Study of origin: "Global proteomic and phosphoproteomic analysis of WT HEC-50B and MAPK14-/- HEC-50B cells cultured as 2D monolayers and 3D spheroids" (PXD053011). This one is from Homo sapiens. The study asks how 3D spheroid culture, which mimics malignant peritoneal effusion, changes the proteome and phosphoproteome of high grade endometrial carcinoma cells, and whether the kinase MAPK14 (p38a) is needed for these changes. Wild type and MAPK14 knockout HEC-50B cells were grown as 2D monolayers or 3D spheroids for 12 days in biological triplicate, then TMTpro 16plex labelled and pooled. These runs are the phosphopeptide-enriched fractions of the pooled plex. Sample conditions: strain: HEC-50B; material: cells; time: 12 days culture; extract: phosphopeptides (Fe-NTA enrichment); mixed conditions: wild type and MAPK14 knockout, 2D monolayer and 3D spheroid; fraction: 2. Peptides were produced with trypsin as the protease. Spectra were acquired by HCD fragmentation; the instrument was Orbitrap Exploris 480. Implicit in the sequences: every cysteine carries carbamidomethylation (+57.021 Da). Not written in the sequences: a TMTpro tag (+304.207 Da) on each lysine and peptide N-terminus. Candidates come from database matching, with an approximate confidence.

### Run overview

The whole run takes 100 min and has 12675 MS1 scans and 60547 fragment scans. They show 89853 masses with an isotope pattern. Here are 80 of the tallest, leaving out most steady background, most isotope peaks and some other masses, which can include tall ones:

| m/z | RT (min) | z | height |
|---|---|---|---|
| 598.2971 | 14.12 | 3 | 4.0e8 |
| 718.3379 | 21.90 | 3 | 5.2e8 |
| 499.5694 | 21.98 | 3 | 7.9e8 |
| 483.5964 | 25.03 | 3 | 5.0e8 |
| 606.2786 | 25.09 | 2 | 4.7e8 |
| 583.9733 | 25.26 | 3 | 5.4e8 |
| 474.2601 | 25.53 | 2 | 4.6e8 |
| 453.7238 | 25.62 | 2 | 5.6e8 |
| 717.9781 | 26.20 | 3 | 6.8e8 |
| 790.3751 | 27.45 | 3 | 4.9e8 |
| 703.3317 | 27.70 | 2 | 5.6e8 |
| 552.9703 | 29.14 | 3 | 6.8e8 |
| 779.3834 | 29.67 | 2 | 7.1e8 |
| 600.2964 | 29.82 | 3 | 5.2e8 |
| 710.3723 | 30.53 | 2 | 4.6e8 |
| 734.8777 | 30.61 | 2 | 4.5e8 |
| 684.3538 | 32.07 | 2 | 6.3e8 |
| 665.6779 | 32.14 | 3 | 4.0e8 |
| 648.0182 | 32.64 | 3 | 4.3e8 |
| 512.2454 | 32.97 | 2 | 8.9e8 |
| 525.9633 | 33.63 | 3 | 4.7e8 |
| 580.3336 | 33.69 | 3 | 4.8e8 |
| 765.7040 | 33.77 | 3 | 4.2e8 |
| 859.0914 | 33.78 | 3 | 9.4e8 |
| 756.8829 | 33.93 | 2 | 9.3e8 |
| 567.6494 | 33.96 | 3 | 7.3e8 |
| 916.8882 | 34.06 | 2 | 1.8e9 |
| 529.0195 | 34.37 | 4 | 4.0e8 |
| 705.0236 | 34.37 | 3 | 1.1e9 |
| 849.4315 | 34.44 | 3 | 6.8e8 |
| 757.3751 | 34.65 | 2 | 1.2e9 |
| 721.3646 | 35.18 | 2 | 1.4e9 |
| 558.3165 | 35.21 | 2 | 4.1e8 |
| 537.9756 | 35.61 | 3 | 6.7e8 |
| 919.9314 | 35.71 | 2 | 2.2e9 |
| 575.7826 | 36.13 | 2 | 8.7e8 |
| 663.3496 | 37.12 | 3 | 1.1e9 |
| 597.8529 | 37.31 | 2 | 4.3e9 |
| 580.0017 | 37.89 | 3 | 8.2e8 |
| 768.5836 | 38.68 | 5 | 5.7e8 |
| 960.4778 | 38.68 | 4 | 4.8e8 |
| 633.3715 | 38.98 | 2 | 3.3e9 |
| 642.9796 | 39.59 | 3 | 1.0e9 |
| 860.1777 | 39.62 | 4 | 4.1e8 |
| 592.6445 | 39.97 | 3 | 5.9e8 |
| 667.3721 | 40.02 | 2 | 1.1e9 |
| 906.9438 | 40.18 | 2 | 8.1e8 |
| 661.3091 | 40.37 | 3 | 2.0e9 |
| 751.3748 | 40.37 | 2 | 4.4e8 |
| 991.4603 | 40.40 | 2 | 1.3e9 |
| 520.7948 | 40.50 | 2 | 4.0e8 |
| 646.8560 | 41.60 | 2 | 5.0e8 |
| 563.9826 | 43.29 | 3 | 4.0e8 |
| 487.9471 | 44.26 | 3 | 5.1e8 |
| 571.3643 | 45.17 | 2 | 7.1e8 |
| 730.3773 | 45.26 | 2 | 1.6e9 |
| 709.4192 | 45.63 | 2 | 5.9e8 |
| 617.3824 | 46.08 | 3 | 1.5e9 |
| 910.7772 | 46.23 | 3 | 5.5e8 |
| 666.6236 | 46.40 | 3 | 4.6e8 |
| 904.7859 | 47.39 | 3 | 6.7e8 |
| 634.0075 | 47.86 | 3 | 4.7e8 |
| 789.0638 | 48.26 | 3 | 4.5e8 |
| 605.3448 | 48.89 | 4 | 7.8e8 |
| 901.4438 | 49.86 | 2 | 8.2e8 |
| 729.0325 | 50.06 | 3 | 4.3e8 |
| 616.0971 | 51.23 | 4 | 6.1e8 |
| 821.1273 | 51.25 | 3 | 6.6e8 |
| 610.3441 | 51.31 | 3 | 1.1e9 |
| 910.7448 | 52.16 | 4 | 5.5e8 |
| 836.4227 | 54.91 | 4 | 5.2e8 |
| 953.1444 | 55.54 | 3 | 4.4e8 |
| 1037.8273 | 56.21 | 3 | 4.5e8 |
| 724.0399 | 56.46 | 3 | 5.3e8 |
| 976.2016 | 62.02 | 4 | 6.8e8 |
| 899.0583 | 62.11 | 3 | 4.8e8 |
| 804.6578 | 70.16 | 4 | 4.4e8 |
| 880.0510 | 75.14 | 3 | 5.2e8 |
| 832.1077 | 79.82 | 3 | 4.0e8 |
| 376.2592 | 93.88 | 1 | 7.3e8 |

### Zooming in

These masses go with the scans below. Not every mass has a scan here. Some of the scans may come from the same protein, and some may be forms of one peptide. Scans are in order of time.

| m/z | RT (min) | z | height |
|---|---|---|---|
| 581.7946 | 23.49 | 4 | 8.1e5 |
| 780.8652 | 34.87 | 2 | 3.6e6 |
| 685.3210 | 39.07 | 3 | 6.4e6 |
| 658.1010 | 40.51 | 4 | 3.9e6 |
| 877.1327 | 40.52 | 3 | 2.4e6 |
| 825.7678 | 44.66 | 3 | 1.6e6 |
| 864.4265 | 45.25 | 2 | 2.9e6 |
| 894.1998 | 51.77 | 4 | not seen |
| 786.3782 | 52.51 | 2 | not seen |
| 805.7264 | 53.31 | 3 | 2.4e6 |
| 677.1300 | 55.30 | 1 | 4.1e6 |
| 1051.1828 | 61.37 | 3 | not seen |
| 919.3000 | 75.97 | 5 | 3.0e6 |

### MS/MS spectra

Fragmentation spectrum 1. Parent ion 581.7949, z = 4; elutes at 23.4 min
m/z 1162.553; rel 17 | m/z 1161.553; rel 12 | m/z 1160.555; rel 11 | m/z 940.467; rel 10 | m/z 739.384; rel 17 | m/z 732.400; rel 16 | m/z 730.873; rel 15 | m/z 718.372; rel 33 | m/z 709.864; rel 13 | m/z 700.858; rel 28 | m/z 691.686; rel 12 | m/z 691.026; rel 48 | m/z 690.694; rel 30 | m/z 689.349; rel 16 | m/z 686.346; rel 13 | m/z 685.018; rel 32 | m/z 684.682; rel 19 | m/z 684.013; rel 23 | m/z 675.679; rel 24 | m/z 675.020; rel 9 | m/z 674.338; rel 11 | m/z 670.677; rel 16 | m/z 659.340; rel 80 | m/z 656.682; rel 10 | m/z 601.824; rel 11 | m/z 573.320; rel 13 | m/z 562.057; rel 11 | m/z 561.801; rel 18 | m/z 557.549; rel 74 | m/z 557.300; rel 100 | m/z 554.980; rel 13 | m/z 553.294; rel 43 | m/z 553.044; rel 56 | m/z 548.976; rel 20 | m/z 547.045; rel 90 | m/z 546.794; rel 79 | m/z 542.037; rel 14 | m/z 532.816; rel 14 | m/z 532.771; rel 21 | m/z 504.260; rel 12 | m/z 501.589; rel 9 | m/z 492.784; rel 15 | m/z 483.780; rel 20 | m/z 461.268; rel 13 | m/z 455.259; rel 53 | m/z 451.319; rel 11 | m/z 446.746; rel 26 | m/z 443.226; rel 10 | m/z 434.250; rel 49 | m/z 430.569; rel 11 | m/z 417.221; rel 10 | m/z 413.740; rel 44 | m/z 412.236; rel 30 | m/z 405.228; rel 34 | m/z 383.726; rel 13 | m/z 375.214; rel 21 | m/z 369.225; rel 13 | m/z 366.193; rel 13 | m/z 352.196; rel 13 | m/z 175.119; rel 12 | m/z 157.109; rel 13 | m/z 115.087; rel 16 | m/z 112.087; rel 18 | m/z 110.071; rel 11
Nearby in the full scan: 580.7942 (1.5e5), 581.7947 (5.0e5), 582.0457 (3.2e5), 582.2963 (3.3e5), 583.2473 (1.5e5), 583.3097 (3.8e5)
Plausible peptides:
* GSGSRPGIEGDT(ph)PRRGQGR [fairly confident]
Peak assignments:
R-NH3 immonium	112.087
y_1-H2O	157.109
y_1	175.119
b_5++	375.214
y_7-NH3++	405.228
y_7++	413.740
y_4	417.221
y_8-H3PO4++	455.259
p-H3PO4++++	557.300
p-H3PO4++++ iso1	557.549
y_5	573.320
b_10++	601.824
b_11++	659.340
b_12-H3PO4++	700.858
b_5-NH3	732.400
y_14-H3PO4++	739.384

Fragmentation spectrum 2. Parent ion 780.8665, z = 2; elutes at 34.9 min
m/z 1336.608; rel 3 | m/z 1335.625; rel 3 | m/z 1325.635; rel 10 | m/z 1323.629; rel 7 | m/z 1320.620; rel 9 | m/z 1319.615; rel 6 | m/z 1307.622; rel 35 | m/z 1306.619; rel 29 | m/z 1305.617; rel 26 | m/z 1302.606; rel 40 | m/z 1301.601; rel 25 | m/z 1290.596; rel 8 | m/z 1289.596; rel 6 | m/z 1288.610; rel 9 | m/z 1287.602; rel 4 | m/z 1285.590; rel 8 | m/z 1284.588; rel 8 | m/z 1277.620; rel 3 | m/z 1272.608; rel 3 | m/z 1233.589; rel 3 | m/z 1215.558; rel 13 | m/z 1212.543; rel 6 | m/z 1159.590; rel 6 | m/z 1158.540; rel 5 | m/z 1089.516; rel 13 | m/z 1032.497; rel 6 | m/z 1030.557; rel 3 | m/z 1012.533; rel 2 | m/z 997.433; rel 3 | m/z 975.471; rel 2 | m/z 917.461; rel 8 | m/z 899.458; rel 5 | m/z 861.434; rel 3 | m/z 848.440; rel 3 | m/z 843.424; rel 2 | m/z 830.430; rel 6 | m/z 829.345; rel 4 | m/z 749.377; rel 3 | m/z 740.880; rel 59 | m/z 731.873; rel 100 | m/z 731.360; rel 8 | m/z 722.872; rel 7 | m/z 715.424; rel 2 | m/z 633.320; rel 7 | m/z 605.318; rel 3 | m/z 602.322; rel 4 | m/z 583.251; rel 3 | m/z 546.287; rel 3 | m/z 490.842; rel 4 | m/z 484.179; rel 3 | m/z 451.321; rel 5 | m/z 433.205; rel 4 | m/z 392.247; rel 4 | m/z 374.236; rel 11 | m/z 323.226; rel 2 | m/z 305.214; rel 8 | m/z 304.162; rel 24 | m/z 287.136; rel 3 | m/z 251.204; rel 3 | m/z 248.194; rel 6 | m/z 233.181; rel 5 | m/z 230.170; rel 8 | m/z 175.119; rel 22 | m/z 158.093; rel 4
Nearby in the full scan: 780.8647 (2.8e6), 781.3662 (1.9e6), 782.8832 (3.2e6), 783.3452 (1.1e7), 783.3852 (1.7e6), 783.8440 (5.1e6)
Plausible peptides:
* S(ph)GGNEVSIEER [confident]
Peak assignments:
y_1-NH3	158.093
y_1	175.119
y_2-NH3	287.136
y_2	304.162
whole tag	305.214
y_3	433.205
y_4	546.287
b_4-H3PO4	602.322
y_5	633.320
b_5-H3PO4	731.360
p-H3PO4++	731.873
b_5	829.345
b_6-H3PO4	830.430
y_7-H2O	843.424
y_7	861.434
b_7-H3PO4	917.461
y_8	975.471
b_7-H2O	997.433
b_8-H3PO4	1030.557
y_9	1032.497
y_10	1089.516
b_9-H3PO4	1159.590

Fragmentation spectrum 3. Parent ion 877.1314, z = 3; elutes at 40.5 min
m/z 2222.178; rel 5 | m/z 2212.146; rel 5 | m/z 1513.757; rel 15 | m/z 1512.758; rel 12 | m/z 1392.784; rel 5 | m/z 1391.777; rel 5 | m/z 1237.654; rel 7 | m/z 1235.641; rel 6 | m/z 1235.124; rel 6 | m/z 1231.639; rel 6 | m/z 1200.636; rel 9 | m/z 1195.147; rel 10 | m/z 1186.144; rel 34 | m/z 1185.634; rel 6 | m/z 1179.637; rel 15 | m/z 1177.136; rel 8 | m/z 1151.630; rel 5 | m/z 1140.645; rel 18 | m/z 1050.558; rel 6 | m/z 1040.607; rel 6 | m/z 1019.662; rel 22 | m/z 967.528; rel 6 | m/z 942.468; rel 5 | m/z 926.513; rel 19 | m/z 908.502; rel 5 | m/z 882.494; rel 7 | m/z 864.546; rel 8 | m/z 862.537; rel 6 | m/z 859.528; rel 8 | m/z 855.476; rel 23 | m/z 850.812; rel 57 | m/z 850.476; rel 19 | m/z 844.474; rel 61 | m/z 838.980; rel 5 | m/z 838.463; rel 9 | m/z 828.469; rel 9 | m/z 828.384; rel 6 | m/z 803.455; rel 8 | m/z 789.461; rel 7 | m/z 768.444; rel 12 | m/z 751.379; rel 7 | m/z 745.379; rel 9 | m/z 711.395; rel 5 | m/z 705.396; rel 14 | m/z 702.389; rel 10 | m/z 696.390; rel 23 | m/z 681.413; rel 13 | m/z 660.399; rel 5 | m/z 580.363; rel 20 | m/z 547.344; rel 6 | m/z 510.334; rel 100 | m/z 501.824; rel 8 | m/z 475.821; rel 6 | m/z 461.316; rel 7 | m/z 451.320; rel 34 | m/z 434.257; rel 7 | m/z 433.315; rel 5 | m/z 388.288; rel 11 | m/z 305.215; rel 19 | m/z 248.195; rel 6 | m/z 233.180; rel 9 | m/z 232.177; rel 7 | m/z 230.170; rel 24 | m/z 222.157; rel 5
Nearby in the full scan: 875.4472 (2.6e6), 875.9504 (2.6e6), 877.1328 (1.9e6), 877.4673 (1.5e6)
Plausible peptides:
* RKGS(ph)PCDTLASSTEK [confident]
Peak assignments:
whole tag	305.215
y_1	451.320
b_1	461.316
b_3++	475.821
b_4-H3PO4++	510.334
y_2	580.363
y_3	681.413
b_7-H3PO4++	696.390
b_7++	745.379
y_4	768.444
b_9-H3PO4++	803.455
b_10-H3PO4++	838.980
p-H3PO4+++	844.474
y_5	855.476
b_11-H3PO4++	882.494
y_6-H2O	908.502
y_6	926.513
b_4-H3PO4	1019.662
y_8	1140.645
y_9-H2O	1237.654
b_7-H3PO4	1391.777
b_7-H3PO4 iso1	1392.784
y_11	1512.758
y_11 iso1	1513.757

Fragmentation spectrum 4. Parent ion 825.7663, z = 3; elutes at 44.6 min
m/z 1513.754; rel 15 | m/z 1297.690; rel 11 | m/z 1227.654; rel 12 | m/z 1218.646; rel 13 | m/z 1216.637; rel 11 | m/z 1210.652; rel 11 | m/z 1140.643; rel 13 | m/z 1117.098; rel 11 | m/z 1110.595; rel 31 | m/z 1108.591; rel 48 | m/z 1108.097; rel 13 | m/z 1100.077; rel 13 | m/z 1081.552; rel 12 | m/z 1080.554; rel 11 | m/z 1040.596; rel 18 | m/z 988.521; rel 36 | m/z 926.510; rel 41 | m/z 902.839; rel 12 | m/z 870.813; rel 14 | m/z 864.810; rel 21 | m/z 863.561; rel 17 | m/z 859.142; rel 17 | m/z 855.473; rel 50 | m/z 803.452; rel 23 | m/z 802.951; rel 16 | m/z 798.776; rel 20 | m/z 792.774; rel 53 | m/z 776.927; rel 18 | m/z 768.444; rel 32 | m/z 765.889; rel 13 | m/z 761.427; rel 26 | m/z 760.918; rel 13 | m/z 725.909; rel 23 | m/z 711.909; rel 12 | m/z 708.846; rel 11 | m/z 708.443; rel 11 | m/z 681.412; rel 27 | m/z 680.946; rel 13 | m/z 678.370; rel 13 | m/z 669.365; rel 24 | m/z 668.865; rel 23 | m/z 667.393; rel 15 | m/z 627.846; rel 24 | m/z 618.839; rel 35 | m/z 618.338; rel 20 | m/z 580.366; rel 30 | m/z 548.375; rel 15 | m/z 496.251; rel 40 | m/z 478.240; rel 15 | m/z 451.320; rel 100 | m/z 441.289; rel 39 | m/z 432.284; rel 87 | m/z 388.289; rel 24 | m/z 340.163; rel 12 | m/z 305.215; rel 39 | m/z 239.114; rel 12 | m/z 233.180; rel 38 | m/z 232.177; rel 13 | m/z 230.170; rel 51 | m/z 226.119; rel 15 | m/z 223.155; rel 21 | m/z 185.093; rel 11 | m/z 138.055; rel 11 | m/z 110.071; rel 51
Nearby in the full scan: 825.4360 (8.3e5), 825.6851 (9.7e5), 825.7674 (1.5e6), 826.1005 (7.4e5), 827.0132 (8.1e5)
Plausible peptides:
* KGS(ph)PCDTLASSTEK picked at isotope +2 [confident]
Peak assignments:
whole tag	305.215
b_3-H3PO4++	432.284
y_1	451.320
y_2	580.366
b_6-H3PO4++	618.338
b_6-H3PO4++ iso1	618.839
b_7-H3PO4++	668.865
b_7-H3PO4++ iso1	669.365
y_3	681.412
b_7-H2O++	708.846
b_9-H3PO4++	760.918
b_9-H3PO4++ iso1	761.427
y_4	768.444
y_5	855.473
b_3-H3PO4	863.561
y_6	926.510
y_8	1140.643

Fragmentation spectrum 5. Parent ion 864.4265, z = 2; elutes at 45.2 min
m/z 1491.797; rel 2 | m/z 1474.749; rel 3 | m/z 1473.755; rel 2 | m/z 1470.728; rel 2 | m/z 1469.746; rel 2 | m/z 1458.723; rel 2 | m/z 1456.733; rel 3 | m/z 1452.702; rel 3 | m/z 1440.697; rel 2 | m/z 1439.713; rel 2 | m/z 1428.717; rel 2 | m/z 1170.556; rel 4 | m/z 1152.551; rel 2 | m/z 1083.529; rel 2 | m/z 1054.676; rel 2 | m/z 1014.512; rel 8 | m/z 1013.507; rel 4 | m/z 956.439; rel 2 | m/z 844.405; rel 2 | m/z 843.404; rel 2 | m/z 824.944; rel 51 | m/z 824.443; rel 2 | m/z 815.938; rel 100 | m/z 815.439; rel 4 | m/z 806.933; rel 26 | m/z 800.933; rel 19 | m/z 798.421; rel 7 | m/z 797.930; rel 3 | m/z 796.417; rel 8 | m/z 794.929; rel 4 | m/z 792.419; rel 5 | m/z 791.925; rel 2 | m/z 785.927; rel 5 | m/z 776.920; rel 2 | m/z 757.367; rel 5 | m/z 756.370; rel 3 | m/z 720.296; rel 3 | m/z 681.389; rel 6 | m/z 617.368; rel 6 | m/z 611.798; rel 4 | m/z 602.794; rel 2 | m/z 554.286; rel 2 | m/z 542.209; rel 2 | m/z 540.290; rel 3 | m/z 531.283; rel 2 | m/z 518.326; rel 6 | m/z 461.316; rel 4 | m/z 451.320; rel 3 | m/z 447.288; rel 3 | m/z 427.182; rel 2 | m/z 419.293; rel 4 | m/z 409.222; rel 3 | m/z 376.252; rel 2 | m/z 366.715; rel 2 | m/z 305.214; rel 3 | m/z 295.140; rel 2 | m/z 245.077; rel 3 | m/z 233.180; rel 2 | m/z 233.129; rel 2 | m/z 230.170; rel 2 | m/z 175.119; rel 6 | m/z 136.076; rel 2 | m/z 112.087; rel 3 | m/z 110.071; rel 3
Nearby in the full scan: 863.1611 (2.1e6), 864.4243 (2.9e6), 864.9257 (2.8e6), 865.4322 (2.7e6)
Plausible peptides:
* RSS(ph)GISPYFSSR [tentative]
* RS(ph)SGISPYFSSR [tentative]
Peak assignments, taking the likeliest candidate:
R-NH3 immonium	112.087
Y immonium	136.076
y_1	175.119
whole tag	305.214
b_1	461.316
b_3-H3PO4	617.368
y_6	756.370
p-H3PO4++	815.439
y_7	843.404
y_9	1013.507

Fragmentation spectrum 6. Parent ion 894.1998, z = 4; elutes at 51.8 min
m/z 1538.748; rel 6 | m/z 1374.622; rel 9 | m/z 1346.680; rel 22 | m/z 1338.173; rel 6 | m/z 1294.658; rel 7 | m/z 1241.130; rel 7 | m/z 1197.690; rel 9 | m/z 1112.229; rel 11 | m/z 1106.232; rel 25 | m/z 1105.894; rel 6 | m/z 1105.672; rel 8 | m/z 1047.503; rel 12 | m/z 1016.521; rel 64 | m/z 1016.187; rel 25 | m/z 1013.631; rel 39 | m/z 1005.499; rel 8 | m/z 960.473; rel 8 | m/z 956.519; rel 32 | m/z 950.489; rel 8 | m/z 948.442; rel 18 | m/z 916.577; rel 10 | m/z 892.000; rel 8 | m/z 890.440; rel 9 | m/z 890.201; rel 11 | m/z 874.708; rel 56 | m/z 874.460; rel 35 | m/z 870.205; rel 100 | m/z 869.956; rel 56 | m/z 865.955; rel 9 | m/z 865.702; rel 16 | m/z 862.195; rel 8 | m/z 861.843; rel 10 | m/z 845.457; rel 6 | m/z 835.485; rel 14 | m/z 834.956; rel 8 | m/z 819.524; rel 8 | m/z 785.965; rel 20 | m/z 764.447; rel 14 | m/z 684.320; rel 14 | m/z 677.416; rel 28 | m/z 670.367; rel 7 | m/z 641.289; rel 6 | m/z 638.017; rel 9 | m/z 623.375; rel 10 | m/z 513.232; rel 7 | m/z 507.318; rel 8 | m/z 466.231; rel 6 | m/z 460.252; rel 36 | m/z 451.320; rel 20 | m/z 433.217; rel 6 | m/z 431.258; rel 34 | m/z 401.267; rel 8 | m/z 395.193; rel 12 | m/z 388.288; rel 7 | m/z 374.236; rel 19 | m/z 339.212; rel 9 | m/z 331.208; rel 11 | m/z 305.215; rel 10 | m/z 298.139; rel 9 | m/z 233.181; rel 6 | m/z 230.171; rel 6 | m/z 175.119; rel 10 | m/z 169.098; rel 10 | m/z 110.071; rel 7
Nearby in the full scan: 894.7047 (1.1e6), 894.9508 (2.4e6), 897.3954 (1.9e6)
Plausible peptides:
* GS(ph)PTRPNPPVRNLHQSGFSLSGTQVDEGVR [tentative]
Peak assignments:
H immonium	110.071
y_1	175.119
whole tag	305.215
y_3	331.208
b_2-H3PO4	431.258
b_5-H2O++	433.217
y_4	460.252
y_9	960.473
y_10	1047.503
y_15	1538.748

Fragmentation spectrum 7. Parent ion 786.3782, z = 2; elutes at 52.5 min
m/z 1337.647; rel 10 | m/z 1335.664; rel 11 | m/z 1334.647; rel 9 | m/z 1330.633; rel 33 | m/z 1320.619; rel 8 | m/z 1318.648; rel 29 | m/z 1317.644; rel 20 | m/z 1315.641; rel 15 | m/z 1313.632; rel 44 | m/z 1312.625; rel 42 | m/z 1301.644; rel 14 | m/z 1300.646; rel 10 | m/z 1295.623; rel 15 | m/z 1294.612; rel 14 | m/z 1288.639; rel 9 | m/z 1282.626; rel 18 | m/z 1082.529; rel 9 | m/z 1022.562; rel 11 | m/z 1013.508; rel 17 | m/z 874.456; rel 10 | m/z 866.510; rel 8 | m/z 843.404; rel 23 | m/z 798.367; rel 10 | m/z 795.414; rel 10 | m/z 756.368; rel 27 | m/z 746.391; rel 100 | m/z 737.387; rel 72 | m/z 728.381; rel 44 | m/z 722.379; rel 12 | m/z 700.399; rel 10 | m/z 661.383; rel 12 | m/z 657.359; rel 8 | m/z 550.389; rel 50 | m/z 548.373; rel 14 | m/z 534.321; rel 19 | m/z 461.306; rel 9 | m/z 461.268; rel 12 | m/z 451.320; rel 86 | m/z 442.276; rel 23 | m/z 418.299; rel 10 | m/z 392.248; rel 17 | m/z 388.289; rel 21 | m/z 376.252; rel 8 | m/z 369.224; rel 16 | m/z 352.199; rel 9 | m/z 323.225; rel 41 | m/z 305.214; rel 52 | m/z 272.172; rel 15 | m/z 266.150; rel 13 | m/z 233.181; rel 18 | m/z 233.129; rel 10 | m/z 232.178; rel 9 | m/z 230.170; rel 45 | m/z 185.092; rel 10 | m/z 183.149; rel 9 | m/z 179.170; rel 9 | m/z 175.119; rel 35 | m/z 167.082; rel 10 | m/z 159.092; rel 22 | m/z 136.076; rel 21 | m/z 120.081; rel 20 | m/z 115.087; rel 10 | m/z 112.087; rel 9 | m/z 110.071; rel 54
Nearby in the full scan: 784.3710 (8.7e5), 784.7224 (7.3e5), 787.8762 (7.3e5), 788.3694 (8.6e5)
Plausible peptides:
* SS(ph)GISPYFSSR [confident]
Peak assignments:
R-NH3 immonium	112.087
F immonium	120.081
Y immonium	136.076
y_1	175.119
whole tag	305.214
b_1	392.248
b_2-H3PO4	461.268
p-H3PO4++	737.387
y_6	756.368
b_5-H2O	798.367
y_7	843.404
y_9	1013.508
y_10-H3PO4	1082.529

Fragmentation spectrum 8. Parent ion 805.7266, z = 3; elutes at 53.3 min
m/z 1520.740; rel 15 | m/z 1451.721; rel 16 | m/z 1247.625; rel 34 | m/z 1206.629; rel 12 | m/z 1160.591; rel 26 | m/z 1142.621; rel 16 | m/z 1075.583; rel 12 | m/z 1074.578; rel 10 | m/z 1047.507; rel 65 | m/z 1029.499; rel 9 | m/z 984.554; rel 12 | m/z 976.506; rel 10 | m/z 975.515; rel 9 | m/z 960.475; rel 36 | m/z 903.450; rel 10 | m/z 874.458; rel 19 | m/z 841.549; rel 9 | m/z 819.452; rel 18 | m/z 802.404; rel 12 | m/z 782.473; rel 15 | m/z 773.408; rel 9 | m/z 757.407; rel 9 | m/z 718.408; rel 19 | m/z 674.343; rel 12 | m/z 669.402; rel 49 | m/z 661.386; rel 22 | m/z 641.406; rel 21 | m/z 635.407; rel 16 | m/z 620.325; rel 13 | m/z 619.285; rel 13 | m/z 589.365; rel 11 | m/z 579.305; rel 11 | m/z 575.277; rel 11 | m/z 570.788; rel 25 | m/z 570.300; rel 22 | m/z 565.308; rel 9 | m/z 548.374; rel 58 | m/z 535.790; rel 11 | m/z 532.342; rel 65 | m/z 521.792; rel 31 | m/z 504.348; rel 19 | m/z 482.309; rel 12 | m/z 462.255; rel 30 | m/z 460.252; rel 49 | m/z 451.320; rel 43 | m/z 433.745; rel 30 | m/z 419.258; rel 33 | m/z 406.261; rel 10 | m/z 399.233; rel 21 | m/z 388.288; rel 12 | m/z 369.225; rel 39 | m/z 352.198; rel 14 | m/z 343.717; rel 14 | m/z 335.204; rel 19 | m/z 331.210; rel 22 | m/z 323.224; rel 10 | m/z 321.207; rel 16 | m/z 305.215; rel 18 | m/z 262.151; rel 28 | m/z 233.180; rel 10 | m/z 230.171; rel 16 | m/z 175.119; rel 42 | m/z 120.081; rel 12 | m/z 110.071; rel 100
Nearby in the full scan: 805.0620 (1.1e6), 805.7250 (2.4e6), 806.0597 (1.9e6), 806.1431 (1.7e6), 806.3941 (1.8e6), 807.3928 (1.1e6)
Plausible peptides:
* NLHQS(ph)GFSLSGTQVDEGVR [confident]
Peak assignments:
H immonium	110.071
F immonium	120.081
y_1	175.119
whole tag	305.215
y_3	331.210
b_3++	335.204
b_4++	399.233
b_1	419.258
b_5-H3PO4++	433.745
y_4	460.252
b_6-H3PO4++	462.255
a_2	504.348
b_2	532.342
b_7-H3PO4++	535.790
y_5	575.277
b_8-H3PO4++	579.305
b_8-H2O++	619.285
a_3	641.406
b_3	669.402
y_6	674.343
y_7	802.404
y_8	903.450
y_9	960.475
y_10-H2O	1029.499
y_10	1047.507
y_11	1160.591
y_12	1247.625
y_14	1451.721
y_15-H3PO4	1520.740

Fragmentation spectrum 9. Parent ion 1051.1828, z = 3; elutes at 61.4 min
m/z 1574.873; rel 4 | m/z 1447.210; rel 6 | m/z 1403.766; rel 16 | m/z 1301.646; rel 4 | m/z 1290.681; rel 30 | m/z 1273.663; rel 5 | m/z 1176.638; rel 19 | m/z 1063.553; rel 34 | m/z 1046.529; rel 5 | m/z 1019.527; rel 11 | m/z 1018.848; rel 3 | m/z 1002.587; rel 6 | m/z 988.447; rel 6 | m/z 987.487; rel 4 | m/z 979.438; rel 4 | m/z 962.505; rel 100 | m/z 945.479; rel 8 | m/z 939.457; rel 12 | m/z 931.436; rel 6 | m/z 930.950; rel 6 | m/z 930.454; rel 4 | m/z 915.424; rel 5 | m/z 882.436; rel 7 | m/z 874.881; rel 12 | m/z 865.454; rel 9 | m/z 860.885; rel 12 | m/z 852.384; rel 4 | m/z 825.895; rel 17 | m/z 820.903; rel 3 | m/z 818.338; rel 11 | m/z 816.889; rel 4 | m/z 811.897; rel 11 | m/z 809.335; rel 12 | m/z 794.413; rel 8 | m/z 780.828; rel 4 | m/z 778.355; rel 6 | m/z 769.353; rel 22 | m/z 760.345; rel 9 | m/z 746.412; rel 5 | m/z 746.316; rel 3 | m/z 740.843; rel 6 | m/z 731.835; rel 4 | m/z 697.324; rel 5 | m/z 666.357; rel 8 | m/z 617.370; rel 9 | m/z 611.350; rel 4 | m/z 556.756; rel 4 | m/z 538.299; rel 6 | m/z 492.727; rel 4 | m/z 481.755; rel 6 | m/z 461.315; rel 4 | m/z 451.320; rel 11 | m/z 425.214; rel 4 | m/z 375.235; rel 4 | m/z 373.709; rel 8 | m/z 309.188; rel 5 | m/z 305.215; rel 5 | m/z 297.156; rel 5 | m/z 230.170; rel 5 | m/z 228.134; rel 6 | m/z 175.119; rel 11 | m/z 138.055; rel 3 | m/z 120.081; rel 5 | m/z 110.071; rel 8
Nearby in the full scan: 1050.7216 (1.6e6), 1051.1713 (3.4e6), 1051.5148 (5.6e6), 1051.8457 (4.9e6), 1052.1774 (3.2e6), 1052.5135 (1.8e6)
Plausible peptides:
* RSS(ph)EASQCSGGSGLLNLTPAQQYSLR [tentative]
* RS(ph)SEASQCSGGSGLLNLTPAQQYSLR [doubtful]
Peak assignments, taking the likeliest candidate:
y_1	175.119
int(LN)	228.134
int(PAQ)	297.156
whole tag	305.215
b_3-H3PO4++	309.188
b_4-H3PO4++	373.709
y_3	375.235
int(PAQQ)	425.214
b_1	461.315
y_8++	481.755
b_6-H2O++	492.727
y_4	538.299
b_7-H2O++	556.756
b_3-H3PO4	617.370
y_5	666.357
b_12-H3PO4++	740.843
b_11++	746.316
b_4-H3PO4	746.412
b_13-H3PO4++	769.353
b_12-H2O++	780.828
y_6	794.413
b_13-H2O++	809.335
b_13++	818.338
b_14-H3PO4++	825.895
y_7	865.454
b_14++	874.881
b_15-H3PO4++	882.436
b_5	915.424
b_16-H3PO4++	939.457
y_8-NH3	945.479
y_8	962.505
b_16-H2O++	979.438
b_16++	988.447
y_9-NH3	1046.529
y_9	1063.553
y_10	1176.638
y_11-NH3	1273.663
y_11	1290.681
y_12	1403.766

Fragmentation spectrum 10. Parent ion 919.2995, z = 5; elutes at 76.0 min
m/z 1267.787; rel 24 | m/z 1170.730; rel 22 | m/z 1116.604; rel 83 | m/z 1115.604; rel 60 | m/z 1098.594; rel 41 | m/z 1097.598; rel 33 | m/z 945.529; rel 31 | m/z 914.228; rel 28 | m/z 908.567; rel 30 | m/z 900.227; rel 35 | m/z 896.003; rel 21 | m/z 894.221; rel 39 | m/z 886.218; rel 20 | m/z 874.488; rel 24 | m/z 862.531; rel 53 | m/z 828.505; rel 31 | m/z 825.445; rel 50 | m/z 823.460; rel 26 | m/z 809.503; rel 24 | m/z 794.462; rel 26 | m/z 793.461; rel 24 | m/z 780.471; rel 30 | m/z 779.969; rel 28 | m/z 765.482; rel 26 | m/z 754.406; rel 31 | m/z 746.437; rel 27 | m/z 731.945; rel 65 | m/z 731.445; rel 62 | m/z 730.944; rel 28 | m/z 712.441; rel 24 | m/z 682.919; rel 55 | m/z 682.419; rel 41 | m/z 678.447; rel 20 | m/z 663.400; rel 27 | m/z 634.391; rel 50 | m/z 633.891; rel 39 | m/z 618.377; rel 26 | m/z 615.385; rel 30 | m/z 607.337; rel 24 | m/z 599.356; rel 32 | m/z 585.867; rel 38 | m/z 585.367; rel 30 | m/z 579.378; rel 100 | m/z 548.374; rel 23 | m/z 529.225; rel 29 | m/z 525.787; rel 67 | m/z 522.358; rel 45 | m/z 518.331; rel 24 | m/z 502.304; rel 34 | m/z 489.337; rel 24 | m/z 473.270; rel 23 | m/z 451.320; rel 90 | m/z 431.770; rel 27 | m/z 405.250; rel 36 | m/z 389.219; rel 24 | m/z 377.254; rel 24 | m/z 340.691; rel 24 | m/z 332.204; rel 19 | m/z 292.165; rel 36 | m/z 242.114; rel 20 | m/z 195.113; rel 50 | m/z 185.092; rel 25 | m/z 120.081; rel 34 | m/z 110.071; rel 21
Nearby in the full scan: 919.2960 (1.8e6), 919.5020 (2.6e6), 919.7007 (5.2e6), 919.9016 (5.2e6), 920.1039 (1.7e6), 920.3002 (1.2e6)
Plausible peptides:
* ALEQQAST(ph)PPPPPPPPLLPGSSAEPPPPPPPPPLPSVGAK [tentative]
* ALEQQAS(ph)TPPPPPPPPLLPGSSAEPPPPPPPPPLPSVGAK [doubtful]
* ALEQQASTPPPPPPPPLLPGS(ph)SAEPPPPPPPPPLPSVGAK [doubtful]
* ALEQQASTPPPPPPPPLLPGSS(ph)AEPPPPPPPPPLPSVGAK [doubtful]
Peak assignments, taking the likeliest candidate:
int(PGS)	242.114
int(PPP)	292.165
int(PPPP)	389.219
int(PPPL)	405.250
y_6++	431.770
y_1	451.320
b_2	489.337
int(PPPPL)	502.304
int(PPPLL)	518.331
y_2	522.358
int(PGSSAE)	529.225
y_3	579.378
y_9++	585.367
y_9++ iso1	585.867
int(PPPPPL)	599.356
int(PPPPLL)	615.385
b_3	618.377
y_10++	633.891
y_10++ iso1	634.391
y_4	678.447
y_11++	682.419
y_11++ iso1	682.919
y_12++	730.944
b_4	746.437
y_5	765.482
y_6	862.531
b_5	874.488
b_6	945.529
b_8-H3PO4	1115.604
b_8-H3PO4 iso1	1116.604

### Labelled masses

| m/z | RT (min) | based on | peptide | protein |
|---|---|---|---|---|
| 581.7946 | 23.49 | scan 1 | GSGSRPGIEGDT(ph)PRRGQGR | DPYSL3 |
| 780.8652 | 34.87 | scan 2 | S(ph)GGNEVSIEER | WDR43 |
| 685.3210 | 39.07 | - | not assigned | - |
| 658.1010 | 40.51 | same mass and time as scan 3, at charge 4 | RKGS(ph)PCDTLASSTEK | NCOA1 |
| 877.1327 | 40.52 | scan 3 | RKGS(ph)PCDTLASSTEK | NCOA1 |
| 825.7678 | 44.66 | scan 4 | KGS(ph)PCDTLASSTEK picked at isotope +2 | NCOA1 |
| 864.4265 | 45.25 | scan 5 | RSS(ph)GISPYFSSR (site uncertain) | GLI2 |
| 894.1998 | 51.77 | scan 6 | GS(ph)PTRPNPPVRNLHQSGFSLSGTQVDEGVR (uncertain) | DPYSL3 (or a close relative), if the peptide is right |
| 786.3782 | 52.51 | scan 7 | SS(ph)GISPYFSSR | GLI2 |
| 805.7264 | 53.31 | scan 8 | NLHQS(ph)GFSLSGTQVDEGVR | DPYSL3 (or a close relative) |
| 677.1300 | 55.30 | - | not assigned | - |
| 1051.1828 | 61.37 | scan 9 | RSS(ph)EASQCSGGSGLLNLTPAQQYSLR (site uncertain) | GLI2 |
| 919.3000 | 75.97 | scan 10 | ALEQQAST(ph)PPPPPPPPLLPGSSAEPPPPPPPPPLPSVGAK (site uncertain) | INF2 |

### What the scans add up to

- Scans 1 and 8: 2 peptides of Isoform LCRMP-4 of Dihydropyrimidinase-related protein 3 (DPYSL3, Q14195-2). These scans cover residues 74-92 and 646-664 of its 684 residues. 1 of the peptides could also come from a close relative. Scan 6 may belong here too.
- Scans 3 and 4: 2 peptides of Nuclear receptor coactivator 1 (NCOA1, Q15788). These scans cover residues 19-33 of its 1441 residues.
- Scans 5, 7 and 9: 3 peptides of Zinc finger protein GLI2 (GLI2, P10070). These scans cover residues 822-833 and 865-890 of its 1586 residues.